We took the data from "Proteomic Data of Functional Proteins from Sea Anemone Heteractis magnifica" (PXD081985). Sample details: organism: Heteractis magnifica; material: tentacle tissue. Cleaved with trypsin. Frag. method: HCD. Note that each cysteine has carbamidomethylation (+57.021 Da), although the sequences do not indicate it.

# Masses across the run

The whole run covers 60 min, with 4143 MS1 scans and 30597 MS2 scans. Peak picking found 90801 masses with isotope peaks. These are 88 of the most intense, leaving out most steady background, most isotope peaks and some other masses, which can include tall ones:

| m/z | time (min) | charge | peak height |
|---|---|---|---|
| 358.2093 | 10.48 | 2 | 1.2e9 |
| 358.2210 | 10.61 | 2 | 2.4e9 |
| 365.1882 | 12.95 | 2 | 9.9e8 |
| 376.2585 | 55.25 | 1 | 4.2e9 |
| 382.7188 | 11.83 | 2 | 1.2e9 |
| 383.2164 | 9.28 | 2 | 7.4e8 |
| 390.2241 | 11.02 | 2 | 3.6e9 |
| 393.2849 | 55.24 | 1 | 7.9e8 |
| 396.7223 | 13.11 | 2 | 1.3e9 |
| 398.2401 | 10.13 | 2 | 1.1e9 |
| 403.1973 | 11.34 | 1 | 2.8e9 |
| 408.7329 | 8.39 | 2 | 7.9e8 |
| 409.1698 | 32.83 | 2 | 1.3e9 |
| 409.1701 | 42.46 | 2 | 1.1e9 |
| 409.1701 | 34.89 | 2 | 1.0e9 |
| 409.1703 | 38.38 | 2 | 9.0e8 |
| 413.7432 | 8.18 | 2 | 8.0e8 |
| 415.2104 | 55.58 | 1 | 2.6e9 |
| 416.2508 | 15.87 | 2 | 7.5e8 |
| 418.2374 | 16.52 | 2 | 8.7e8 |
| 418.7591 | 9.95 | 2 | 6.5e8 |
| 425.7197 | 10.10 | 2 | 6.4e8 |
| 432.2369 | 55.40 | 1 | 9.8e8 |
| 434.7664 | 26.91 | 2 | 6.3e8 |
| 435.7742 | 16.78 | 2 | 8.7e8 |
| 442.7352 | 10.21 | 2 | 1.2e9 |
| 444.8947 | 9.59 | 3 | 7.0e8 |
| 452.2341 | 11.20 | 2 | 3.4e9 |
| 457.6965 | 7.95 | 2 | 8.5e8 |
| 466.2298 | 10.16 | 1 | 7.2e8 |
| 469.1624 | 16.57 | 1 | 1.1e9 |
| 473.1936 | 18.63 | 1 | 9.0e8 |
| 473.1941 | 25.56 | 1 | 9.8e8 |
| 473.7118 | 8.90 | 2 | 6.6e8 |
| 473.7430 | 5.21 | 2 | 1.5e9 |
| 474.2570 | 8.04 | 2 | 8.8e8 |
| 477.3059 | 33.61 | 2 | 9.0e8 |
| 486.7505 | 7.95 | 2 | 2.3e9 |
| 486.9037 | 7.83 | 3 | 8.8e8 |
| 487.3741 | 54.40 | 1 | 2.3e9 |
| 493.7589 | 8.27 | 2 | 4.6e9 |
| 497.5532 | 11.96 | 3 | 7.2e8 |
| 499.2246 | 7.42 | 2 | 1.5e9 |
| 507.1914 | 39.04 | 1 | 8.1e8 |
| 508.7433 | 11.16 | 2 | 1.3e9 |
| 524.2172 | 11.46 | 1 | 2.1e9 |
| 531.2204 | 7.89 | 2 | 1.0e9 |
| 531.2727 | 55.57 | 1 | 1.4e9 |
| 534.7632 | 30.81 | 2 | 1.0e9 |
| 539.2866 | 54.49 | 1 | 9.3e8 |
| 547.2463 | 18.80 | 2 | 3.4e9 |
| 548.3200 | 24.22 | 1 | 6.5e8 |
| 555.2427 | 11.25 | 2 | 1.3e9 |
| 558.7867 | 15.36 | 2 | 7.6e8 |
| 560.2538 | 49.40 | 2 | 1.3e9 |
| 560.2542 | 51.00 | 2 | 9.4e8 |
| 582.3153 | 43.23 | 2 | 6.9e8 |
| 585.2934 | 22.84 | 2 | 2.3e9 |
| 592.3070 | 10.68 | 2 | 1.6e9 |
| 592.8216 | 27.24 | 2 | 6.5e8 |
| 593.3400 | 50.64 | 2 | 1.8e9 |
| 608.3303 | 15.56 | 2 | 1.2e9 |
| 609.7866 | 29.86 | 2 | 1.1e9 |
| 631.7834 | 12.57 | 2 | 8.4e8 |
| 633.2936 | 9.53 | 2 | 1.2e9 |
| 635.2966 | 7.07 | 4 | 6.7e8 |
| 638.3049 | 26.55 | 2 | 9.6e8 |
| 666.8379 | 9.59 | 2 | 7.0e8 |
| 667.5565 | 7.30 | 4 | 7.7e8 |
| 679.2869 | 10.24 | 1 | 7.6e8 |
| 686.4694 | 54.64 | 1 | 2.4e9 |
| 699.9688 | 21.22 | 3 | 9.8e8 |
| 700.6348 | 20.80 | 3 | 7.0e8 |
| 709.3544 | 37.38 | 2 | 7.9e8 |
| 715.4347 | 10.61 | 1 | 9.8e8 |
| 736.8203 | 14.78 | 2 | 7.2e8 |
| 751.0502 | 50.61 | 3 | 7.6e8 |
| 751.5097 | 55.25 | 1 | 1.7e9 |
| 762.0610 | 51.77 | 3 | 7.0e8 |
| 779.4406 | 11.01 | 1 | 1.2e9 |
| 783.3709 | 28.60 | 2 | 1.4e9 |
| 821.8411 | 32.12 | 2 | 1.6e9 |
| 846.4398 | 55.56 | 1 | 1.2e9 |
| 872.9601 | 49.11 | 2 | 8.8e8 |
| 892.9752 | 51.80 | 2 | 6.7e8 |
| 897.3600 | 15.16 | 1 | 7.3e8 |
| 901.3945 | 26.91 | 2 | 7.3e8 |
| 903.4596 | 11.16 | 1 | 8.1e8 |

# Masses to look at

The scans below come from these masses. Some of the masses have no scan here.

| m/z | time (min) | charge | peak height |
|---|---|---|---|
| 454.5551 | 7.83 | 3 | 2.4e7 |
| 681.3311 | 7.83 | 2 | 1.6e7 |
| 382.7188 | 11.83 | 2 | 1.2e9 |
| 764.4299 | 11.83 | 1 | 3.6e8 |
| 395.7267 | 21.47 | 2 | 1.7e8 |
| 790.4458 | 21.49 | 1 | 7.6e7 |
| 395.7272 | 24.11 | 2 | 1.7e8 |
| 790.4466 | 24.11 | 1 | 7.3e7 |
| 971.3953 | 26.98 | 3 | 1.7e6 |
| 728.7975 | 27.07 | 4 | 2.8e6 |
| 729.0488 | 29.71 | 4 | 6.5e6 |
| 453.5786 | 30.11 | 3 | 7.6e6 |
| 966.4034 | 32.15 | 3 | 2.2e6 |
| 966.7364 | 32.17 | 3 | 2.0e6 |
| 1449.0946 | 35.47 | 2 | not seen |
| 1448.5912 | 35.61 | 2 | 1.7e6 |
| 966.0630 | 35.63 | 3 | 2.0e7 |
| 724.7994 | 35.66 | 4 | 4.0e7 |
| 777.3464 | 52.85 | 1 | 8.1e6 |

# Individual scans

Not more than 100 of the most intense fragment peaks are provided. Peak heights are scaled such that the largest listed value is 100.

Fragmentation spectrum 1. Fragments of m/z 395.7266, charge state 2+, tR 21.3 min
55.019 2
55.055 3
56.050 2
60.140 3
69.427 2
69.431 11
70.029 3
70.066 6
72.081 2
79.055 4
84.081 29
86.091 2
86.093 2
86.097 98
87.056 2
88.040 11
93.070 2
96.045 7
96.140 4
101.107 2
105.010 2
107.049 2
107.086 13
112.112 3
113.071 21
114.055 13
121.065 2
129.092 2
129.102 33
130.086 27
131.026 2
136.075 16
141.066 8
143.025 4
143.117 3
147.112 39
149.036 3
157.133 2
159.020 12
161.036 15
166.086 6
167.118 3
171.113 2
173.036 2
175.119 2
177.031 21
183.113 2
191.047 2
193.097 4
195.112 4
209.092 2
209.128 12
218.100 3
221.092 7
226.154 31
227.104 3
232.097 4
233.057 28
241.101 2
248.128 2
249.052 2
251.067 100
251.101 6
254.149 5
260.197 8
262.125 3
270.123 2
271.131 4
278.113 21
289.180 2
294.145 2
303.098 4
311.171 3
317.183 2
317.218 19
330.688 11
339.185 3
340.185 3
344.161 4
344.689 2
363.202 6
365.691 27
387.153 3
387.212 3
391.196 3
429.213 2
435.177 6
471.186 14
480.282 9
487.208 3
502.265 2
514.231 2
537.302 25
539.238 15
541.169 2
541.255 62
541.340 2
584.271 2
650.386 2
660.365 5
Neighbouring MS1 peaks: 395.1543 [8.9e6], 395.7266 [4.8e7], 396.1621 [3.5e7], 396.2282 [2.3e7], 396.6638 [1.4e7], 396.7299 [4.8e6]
Assigned peaks:
* 147.11 = y1 +K
* 260.20 = y2 +L
* 317.22 = y3 +G
* 480.28 = y4 +Y
* 537.30 = y5 +G
* 650.39 = y6 +L
* 141.07 = b1 +(+26)-N
* 254.15 = b2 +L
* 311.17 = b3 +G
* 129.10 = y1-H2O
* 130.09 = y1-NH3
* 317.18 = y6-NH3++
* 294.15 = b3-NH3
* 514.23 = b5-NH3
* 113.07 = a1
* 226.15 = a2
* 387.21 = precursor-NH3++
* 278.11 = internal GYG
* 391.20 = internal LGYG
* 84.08 = K-NH3 immonium
* 86.10 = L/I immonium
* 87.06 = N immonium
* 101.11 = K immonium
* 136.08 = Y immonium
Hits: {"(+26)-NLGYGLK": 0.85}

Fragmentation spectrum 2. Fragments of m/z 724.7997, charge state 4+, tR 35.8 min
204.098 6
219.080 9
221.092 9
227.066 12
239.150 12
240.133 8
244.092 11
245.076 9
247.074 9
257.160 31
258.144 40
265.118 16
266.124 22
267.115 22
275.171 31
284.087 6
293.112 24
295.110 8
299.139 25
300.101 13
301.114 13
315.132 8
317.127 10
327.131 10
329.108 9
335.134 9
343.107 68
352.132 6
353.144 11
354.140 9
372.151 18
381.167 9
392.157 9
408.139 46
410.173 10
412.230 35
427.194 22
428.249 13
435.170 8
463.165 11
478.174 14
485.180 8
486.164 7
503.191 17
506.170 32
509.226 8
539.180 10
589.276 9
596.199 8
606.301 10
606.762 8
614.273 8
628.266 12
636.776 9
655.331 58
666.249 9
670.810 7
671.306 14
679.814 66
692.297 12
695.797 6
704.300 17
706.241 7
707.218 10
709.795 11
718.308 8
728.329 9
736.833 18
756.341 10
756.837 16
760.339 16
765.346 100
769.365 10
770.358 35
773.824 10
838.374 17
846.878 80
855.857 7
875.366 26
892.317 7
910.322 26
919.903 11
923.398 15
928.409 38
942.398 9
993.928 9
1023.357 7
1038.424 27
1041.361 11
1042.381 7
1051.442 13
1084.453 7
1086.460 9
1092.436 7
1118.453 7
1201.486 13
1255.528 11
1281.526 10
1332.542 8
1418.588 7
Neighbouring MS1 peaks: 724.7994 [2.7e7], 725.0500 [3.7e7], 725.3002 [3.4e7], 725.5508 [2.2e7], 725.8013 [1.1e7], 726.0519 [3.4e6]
Assigned peaks:
* 275.17 = y2 +QK
* 412.23 = y3 +H
* 655.33 = y5 +GW
* 770.36 = y6 +N(deam)
* 942.40 = y8 +GD
* 679.81 = y11++ +PYR
* 736.83 = y12++ +N
* 765.35 = y13++ +G
* 846.88 = y14++ +Y
* 928.41 = y15++ +Y
* 993.93 = y16++ +M
* 1051.44 = y17++ +D
* 315.13 = b3 +ADQ
* 372.15 = b4 +G
* 503.19 = b5 +M
* 666.25 = b6 +Y
* 910.32 = b8 +ED
* 1041.36 = b9 +M
* 257.16 = y2-H2O
* 258.14 = y2-NH3
* 670.81 = y11-H2O++
* 671.31 = y11-NH3++
* 728.33 = y12-NH3++
* 756.34 = y13-H2O++
* 756.84 = y13-NH3++
* 919.90 = y15-NH3++
* 354.14 = b4-H2O
* 485.18 = b5-H2O
* 486.16 = b5-NH3
* 892.32 = b8-H2O
* 1023.36 = b9-H2O
* 219.08 = internal DM-CO
* 221.09 = internal YG
* 227.07 = internal ED-H2O
* 244.09 = internal DQ
* 245.08 = internal ED
* 247.07 = internal DM
* 265.12 = internal YE-CO
* 266.12 = internal HQ
* 267.12 = internal MY-CO
* 293.11 = internal YE
* 295.11 = internal MY
* 299.14 = internal YY-CO
* 301.11 = internal DQG
* 317.13 = internal QGM
* 327.13 = internal YY
* 335.13 = internal YGN
* 352.13 = internal GMY
* 381.17 = internal GWH
* 408.14 = internal YED
* 509.23 = internal GWHQ
* 539.18 = internal MYED
* 589.28 = internal PYRGD
* 704.30 = internal PYRGDN(deam)
Hits: {"ADQGMYEDMYYGNPYRGDN(deam)GWHQK": 0.98}

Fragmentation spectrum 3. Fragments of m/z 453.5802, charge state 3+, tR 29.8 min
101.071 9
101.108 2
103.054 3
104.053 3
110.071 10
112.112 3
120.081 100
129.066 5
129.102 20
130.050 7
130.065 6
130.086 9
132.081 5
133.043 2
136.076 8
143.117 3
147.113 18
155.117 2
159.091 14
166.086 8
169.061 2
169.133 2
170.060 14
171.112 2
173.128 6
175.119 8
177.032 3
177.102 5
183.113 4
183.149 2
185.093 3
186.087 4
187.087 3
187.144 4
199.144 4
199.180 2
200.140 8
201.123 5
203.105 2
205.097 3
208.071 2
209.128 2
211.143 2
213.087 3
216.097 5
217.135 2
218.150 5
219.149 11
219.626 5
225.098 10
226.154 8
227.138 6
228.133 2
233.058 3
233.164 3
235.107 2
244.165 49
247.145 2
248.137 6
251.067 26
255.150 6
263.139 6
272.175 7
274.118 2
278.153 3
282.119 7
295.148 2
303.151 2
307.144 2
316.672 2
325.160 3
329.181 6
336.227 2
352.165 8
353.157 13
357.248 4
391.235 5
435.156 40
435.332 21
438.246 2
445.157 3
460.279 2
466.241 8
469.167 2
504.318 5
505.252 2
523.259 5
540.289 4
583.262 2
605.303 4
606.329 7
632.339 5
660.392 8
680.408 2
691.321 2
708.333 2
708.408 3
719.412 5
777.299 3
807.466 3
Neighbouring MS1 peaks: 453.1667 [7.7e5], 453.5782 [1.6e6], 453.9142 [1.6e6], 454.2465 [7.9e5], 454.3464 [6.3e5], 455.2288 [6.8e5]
Assigned peaks:
* 147.11 = y1 +K
* 244.17 = y2 +P
* 357.25 = y3 +I
* 504.32 = y4 +F
* 708.41 = y6 +GF
* 225.10 = b2 +SH
* 282.12 = b3 +G
* 353.16 = b4 +A
* 466.24 = b5 +L
* 523.26 = b6 +G
* 129.10 = y1-H2O
* 130.09 = y1-NH3
* 226.15 = y2-H2O
* 227.14 = y2-NH3
* 505.25 = b6-H2O
* 691.32 = b8-NH3
* 325.16 = a4
* 438.25 = a5
* 352.17 = internal GFF
* 101.07 = Q immonium
* 101.11 = K immonium
* 110.07 = H immonium
* 120.08 = F immonium
Hits: {"SHGALGQGFFIPK": 0.99}

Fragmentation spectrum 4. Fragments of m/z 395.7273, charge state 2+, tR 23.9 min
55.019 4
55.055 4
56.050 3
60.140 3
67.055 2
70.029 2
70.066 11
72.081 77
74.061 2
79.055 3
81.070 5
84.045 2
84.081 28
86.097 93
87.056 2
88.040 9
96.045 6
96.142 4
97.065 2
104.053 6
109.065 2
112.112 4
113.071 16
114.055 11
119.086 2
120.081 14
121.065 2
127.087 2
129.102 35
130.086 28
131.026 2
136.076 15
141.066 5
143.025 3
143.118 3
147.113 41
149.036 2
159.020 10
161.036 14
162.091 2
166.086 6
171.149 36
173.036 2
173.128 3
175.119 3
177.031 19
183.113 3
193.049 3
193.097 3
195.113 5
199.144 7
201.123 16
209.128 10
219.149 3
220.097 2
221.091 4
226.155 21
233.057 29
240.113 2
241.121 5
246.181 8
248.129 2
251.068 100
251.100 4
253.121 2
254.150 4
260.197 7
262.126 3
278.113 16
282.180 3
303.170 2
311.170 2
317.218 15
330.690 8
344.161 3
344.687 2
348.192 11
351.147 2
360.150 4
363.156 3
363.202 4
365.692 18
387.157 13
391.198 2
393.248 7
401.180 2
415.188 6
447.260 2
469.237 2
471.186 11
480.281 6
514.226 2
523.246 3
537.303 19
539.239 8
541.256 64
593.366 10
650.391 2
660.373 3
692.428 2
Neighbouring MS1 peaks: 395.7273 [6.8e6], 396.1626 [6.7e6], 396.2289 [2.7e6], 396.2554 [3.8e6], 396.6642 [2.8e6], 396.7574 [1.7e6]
The same precursor as scan 1, but 3 min later. Recurring here: that scan's b2, b3, y1, y2, y3, y4, y5 and y6.
Assigned peaks:
* 147.11 = y1 +K
* 260.20 = y2 +L
* 317.22 = y3 +G
* 480.28 = y4 +Y
* 537.30 = y5 +G
* 650.39 = y6 +L
* 141.07 = b1 +(+26)-N
* 254.15 = b2 +L
* 311.17 = b3 +G
* 129.10 = y1-H2O
* 130.09 = y1-NH3
* 514.23 = b5-NH3
* 113.07 = a1
* 226.16 = a2
* 278.11 = internal GYG
* 391.20 = internal LGYG
* 84.08 = K-NH3 immonium
* 86.10 = L/I immonium
* 87.06 = N immonium
* 136.08 = Y immonium
Hits: {"(+26)-NLGYGLK": 0.90}

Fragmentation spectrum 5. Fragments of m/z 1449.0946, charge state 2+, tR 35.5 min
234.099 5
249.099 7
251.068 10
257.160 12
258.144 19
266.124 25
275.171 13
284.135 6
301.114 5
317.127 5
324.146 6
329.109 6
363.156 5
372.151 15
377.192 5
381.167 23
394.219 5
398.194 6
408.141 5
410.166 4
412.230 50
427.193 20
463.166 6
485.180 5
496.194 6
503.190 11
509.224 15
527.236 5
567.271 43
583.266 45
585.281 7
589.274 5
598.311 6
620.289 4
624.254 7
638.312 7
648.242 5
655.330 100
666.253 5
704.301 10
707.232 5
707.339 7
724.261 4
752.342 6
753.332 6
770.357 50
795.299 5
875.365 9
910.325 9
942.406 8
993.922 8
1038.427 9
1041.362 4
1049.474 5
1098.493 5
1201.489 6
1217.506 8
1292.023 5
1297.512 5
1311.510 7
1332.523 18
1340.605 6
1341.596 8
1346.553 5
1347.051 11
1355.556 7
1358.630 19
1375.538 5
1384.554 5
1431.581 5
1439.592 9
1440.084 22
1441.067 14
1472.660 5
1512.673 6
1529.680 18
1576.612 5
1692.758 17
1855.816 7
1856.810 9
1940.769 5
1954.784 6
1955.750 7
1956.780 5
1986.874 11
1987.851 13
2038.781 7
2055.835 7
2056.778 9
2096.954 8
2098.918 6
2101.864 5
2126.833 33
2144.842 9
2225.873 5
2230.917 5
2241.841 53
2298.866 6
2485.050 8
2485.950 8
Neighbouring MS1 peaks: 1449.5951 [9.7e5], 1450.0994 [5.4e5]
Assigned peaks:
* 275.17 = y2 +QK
* 412.23 = y3 +H
* 598.31 = y4 +W
* 655.33 = y5 +G
* 770.36 = y6 +N(deam)
* 942.41 = y8 +GD
* 1098.49 = y9 +R
* 1358.63 = y11 +PY
* 1472.66 = y12 +N
* 1529.68 = y13 +G
* 1692.76 = y14 +Y
* 1855.82 = y15 +Y
* 1986.87 = y16 +M
* 993.92 = y16++
* 2101.86 = y17 +D
* 2230.92 = y18 +E
* 1355.56 = y22++
* 372.15 = b4
* 503.19 = b5 +M
* 666.25 = b6 +Y
* 795.30 = b7 +E
* 910.33 = b8 +D
* 1041.36 = b9 +M
* 1954.78 = b16
* 2126.83 = b18 +GD
* 2241.84 = b19 +N(deam)
* 2298.87 = b20 +G
* 1311.51 = b22++ +WH
* 1375.54 = b23++ +Q
* 257.16 = y2-H2O
* 258.14 = y2-NH3
* 394.22 = y3-H2O
* 638.31 = y5-NH3
* 753.33 = y6-NH3
* 1340.61 = y11-H2O
* 1341.60 = y11-NH3
* 1512.67 = y13-NH3
* 1346.55 = y22-H2O++
* 1347.05 = y22-NH3++
* 485.18 = b5-H2O
* 648.24 = b6-H2O
* 1439.59 = precursor-H2O++
* 1440.08 = precursor-NH3++
* 266.12 = internal HQ
* 301.11 = internal DQG
* 317.13 = internal QGM
* 324.15 = internal WH
* 377.19 = internal YRG
* 381.17 = internal GWH
* 408.14 = internal YED
* 496.19 = internal N(deam)GWH
* 509.22 = internal GWHQ
* 589.27 = internal PYRGD
* 704.30 = internal PYRGDN(deam)
* 1856.81 = y15 isotope
Hits: {"ADQGMYEDMYYGNPYRGDN(deam)GWHQK selected as M+1": 0.90}

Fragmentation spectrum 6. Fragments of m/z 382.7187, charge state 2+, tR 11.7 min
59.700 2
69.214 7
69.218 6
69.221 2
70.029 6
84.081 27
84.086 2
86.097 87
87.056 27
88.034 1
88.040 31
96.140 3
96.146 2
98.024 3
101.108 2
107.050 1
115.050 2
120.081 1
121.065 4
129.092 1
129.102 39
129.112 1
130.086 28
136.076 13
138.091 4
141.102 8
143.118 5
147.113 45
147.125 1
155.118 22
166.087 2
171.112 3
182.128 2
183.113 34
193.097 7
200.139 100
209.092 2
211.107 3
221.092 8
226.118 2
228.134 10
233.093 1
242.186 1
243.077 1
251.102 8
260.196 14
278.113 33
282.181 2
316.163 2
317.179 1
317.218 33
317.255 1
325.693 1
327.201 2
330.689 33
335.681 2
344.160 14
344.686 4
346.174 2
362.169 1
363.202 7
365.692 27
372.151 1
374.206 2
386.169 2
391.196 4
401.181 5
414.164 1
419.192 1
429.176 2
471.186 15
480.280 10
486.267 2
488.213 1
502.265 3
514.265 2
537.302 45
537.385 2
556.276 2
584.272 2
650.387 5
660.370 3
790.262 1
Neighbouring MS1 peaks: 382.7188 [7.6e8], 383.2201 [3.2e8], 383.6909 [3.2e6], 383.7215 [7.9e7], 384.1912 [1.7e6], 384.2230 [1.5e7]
Against scan 1, this peptide measures about 26.02 Da lighter. Shared peaks include scan 1's y1, y2, y3, y4, y5 and y6. Shifted by that mass: scan 1's b2 to 228.13.
Assigned peaks:
* 147.11 = y1 +K
* 260.20 = y2 +L
* 317.22 = y3 +G
* 480.28 = y4 +Y
* 537.30 = y5 +G
* 650.39 = y6 +L
* 325.69 = y6++
* 228.13 = b2 +NL
* 129.10 = y1-H2O
* 130.09 = y1-NH3
* 242.19 = y2-H2O
* 211.11 = b2-NH3
* 488.21 = b5-NH3
* 87.06 = a1
* 200.14 = a2
* 374.21 = precursor-NH3++
* 143.12 = internal LG-CO
* 171.11 = internal LG
* 193.10 = internal GY-CO
* 221.09 = internal GY
* 278.11 = internal GYG
* 391.20 = internal LGYG
* 84.08 = K-NH3 immonium
* 86.10 = L/I immonium
* 101.11 = K immonium
* 136.08 = Y immonium
Hits: {"NLGYGLK": 0.99}

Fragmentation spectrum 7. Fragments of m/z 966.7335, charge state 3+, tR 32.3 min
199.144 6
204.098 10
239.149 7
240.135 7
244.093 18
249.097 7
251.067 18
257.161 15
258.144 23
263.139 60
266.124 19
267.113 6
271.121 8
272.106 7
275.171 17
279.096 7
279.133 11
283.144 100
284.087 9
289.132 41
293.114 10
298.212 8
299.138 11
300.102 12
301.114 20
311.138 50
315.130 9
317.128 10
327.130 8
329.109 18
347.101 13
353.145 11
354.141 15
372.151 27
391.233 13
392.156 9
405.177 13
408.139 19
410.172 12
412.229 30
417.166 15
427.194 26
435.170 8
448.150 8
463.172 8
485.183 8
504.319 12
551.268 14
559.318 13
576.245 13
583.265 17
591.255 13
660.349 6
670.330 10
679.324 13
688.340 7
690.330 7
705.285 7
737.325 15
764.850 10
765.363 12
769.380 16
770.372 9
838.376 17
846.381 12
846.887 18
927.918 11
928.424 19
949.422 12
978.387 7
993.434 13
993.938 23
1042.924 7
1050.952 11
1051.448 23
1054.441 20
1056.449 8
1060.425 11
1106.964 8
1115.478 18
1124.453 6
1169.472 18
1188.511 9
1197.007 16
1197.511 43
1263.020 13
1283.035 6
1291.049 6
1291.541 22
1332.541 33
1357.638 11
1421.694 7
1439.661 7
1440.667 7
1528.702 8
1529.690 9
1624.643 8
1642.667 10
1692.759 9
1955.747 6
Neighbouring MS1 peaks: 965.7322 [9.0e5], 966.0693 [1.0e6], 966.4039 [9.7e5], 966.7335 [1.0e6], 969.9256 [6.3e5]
Assigned peaks:
* 275.17 = y2 +QK
* 412.23 = y3 +H
* 769.38 = y6 +NGW
* 1357.64 = y11
* 679.32 = y11++
* 1528.70 = y13 +GN
* 764.85 = y13++
* 846.38 = y14++ +Y
* 927.92 = y15++ +Y
* 993.43 = y16++ +M
* 1050.95 = y17++ +D
* 1115.48 = y18++ +E
* 1197.01 = y19++ +Y
* 1291.05 = y21++ +GM
* 315.13 = b3 +ADQ
* 372.15 = b4 +G
* 257.16 = y2-H2O
* 258.14 = y2-NH3
* 1106.96 = y18-NH3++
* 354.14 = b4-H2O
* 485.18 = b5-H2O
* 301.11 = internal DQG
* 317.13 = internal QGM
* 408.14 = internal YED
* 846.89 = y14++ isotope
* 928.42 = y15++ isotope
* 993.94 = y16++ isotope
* 1051.45 = y17++ isotope
* 1197.51 = y19++ isotope
* 1291.54 = y21++ isotope
Hits: {"ADQGMYEDMYYGNPYRGDNGWHQK selected as M+3": 0.90, "ADQGMYEDMYYGN(deam)PYRGDNGWHQK selected as M+2": 0.05}
The extra dalton could be deamidation or an isotope peak.

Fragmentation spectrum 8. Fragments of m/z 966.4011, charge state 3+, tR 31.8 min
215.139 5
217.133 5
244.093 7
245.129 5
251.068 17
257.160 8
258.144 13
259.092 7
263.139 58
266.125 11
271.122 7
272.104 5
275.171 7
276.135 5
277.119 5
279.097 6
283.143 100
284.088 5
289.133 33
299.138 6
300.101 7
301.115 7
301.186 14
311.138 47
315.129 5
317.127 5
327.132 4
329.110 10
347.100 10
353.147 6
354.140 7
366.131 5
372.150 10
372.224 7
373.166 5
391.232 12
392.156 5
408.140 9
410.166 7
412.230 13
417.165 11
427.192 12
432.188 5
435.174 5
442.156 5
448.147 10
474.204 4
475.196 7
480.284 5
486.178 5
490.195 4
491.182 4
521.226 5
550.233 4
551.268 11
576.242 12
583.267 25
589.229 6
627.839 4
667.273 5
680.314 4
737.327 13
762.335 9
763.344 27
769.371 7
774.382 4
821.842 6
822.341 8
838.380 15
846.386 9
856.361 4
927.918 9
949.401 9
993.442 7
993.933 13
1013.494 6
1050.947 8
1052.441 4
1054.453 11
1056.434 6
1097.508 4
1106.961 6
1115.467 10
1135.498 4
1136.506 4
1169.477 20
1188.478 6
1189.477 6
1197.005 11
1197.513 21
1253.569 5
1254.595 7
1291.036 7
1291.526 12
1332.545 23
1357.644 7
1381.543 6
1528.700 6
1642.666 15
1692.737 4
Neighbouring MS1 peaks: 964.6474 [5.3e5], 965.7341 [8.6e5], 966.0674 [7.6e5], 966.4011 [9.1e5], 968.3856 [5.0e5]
Assigned peaks:
* 275.17 = y2 +QK
* 412.23 = y3 +H
* 769.37 = y6 +NGW
* 1097.51 = y9 +RGD
* 1357.64 = y11 +PY
* 1528.70 = y13 +GN
* 846.39 = y14++ +Y
* 927.92 = y15++ +Y
* 993.44 = y16++ +M
* 1050.95 = y17++ +D
* 1115.47 = y18++ +E
* 1197.01 = y19++ +Y
* 1291.04 = y21++ +GM
* 315.13 = b3 +ADQ
* 372.15 = b4 +G
* 257.16 = y2-H2O
* 258.14 = y2-NH3
* 1106.96 = y18-NH3++
* 1188.48 = y19-NH3++
* 354.14 = b4-H2O
* 1197.51 = y19++ isotope
Hits: {"ADQGMYEDMYYGNPYRGDNGWHQK selected as M+2": 0.90}

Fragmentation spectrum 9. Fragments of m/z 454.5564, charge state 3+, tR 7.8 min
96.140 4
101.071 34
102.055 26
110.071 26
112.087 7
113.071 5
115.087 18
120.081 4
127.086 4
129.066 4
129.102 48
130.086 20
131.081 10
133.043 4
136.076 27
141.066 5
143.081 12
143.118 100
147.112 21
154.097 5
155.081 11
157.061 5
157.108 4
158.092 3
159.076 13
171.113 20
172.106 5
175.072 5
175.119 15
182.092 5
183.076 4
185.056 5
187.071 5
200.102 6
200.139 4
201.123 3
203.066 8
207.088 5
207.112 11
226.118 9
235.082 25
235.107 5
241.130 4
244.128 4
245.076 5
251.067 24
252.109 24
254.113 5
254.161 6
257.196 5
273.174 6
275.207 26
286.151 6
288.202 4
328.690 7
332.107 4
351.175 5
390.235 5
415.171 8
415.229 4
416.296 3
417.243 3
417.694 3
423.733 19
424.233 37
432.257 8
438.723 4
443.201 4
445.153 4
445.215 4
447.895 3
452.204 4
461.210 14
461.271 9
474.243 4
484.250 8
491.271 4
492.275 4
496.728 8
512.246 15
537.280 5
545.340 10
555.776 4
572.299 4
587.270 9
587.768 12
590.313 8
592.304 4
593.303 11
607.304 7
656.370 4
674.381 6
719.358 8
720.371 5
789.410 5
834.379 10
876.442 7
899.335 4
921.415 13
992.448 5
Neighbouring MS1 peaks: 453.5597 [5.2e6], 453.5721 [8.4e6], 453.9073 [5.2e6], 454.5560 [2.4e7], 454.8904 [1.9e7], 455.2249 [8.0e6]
Assigned peaks:
* 147.11 = y1 +K
* 432.26 = y3 +RE
* 545.34 = y4 +I
* 273.17 = y4++
* 674.38 = y5 +E
* 789.41 = y6 +N(deam)
* 876.44 = y7 +S
* 438.72 = y7++
* 474.24 = y8++ +A
* 555.78 = y9++ +Y
* 252.11 = b2 +NH
* 415.17 = b3 +Y
* 129.10 = y1-H2O
* 130.09 = y1-NH3
* 415.23 = y3-NH3
* 656.37 = y5-H2O
* 328.69 = y5-H2O++
* 235.08 = b2-NH3
* 332.11 = internal SN(deam)E
* 102.06 = E immonium
* 110.07 = H immonium
* 112.09 = R-NH3 immonium
* 136.08 = Y immonium
Hits: {"NHYASN(deam)EIREK": 0.90}

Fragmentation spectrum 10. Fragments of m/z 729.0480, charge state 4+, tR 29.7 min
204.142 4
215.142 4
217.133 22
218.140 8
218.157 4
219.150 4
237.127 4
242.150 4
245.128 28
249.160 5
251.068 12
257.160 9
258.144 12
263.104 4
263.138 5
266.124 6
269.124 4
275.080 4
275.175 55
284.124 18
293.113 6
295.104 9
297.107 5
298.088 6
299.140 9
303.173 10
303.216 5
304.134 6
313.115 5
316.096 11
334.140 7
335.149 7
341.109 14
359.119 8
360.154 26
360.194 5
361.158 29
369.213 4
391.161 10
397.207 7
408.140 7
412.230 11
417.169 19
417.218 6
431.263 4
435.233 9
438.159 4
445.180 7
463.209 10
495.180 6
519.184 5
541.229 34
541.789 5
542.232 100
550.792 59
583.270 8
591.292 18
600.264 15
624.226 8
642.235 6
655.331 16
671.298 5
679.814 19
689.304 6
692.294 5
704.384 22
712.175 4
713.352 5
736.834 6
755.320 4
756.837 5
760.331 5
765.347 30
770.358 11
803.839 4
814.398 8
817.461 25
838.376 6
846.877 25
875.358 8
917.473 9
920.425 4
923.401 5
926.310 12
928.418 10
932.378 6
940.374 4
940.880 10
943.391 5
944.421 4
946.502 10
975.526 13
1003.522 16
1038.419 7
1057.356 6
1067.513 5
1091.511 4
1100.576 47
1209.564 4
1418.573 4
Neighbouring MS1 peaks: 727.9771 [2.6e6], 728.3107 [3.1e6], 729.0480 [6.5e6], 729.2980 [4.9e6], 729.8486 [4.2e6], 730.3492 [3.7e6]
Assigned peaks:
* 275.18 = y2 +QK
* 412.23 = y3 +H
* 655.33 = y5 +GW
* 770.36 = y6 +N(deam)
* 679.81 = y11++
* 736.83 = y12++ +N
* 765.35 = y13++ +G
* 846.88 = y14++ +Y
* 928.42 = y15++ +Y
* 519.18 = b5
* 926.31 = b8 +YED
* 1057.36 = b9 +M
* 257.16 = y2-H2O
* 258.14 = y2-NH3
* 671.30 = y11-NH3++
* 756.84 = y13-NH3++
* 838.38 = y14-NH3++
* 269.12 = internal GNP
* 408.14 = internal YED
Hits: {"ADQGM(ox)YEDMYYGNPYRGDN(deam)GWHQK selected as M+1": 0.65}

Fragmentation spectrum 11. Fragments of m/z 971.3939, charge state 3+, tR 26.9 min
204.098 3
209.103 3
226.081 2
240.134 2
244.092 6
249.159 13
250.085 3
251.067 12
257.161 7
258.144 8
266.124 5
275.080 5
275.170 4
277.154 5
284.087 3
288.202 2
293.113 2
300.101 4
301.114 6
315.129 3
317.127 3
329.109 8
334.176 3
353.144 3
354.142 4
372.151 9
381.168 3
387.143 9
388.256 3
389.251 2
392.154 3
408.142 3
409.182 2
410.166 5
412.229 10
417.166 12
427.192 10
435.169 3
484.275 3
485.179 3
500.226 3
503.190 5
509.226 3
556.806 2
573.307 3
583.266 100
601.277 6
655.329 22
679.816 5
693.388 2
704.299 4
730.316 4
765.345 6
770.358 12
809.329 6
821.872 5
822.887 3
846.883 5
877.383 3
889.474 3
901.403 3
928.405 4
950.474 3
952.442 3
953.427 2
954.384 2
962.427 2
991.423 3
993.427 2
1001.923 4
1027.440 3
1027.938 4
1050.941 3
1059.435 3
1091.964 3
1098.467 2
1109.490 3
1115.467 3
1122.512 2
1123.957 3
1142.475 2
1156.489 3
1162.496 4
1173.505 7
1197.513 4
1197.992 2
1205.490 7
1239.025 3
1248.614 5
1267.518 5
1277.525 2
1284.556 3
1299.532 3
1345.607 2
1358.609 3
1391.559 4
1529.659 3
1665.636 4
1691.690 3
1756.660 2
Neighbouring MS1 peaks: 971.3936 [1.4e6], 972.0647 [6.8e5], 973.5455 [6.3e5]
Compared with scan 2, the neutral mass is about 15.99 Da heavier. The peaks in common include scan 2's y2, y3, y5, y6, y11++, y13++, y14++ and y15++. Moved by the same mass, divided by the ion's charge: scan 2's y16++ to 1001.92, y17++ to 1059.44.
Assigned peaks:
* 275.17 = y2 +QK
* 412.23 = y3 +H
* 655.33 = y5 +GW
* 770.36 = y6 +N(deam)
* 1358.61 = y11
* 679.82 = y11++
* 1529.66 = y13 +GN
* 765.35 = y13++
* 846.88 = y14++ +Y
* 928.41 = y15++ +Y
* 1001.92 = y16++ +M(ox)
* 1059.44 = y17++ +D
* 1123.96 = y18++ +E
* 1205.49 = y19++ +Y
* 1299.53 = y21++ +GM
* 315.13 = b3 +ADQ
* 372.15 = b4 +G
* 503.19 = b5 +M
* 257.16 = y2-H2O
* 258.14 = y2-NH3
* 993.43 = y16-NH3++
* 1027.44 = y17-CH4SO++
* 1050.94 = y17-NH3++
* 1091.96 = y18-CH4SO++
* 1115.47 = y18-NH3++
* 1267.52 = y21-CH4SO++
* 354.14 = b4-H2O
* 485.18 = b5-H2O
* 301.11 = internal DQG
* 317.13 = internal QGM
* 381.17 = internal GWH
* 408.14 = internal YED
* 509.23 = internal GWHQ
* 704.30 = internal PYRGDN(deam)
* 1027.94 = y17-CH4SO++ isotope
Hits: {"ADQGMYEDM(ox)YYGNPYRGDN(deam)GWHQK": 0.99}

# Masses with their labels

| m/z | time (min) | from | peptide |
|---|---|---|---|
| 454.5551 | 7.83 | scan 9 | NHYASN(deam)EIREK |
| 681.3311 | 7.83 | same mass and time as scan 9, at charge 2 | NHYASN(deam)EIREK |
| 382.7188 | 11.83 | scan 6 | NLGYGLK |
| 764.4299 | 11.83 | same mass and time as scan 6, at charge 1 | NLGYGLK |
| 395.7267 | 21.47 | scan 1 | (+26)-NLGYGLK |
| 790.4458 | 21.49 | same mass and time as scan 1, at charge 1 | (+26)-NLGYGLK |
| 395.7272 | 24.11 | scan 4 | (+26)-NLGYGLK |
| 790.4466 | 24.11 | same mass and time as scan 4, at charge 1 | (+26)-NLGYGLK |
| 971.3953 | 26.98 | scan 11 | ADQGMYEDM(ox)YYGNPYRGDN(deam)GWHQK |
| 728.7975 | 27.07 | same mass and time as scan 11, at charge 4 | ADQGMYEDM(ox)YYGNPYRGDN(deam)GWHQK |
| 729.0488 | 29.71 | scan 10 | ADQGM(ox)YEDMYYGNPYRGDN(deam)GWHQK selected as M+1 (uncertain) |
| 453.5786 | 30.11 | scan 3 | SHGALGQGFFIPK |
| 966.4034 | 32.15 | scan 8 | ADQGMYEDMYYGNPYRGDNGWHQK selected as M+2 |
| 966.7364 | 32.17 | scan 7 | ADQGMYEDMYYGNPYRGDNGWHQK selected as M+3 |
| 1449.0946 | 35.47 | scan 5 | ADQGMYEDMYYGNPYRGDN(deam)GWHQK selected as M+1 |
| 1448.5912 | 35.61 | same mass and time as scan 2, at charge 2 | ADQGMYEDMYYGNPYRGDN(deam)GWHQK |
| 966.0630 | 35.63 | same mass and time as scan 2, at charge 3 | ADQGMYEDMYYGNPYRGDN(deam)GWHQK |
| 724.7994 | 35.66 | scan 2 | ADQGMYEDMYYGNPYRGDN(deam)GWHQK |
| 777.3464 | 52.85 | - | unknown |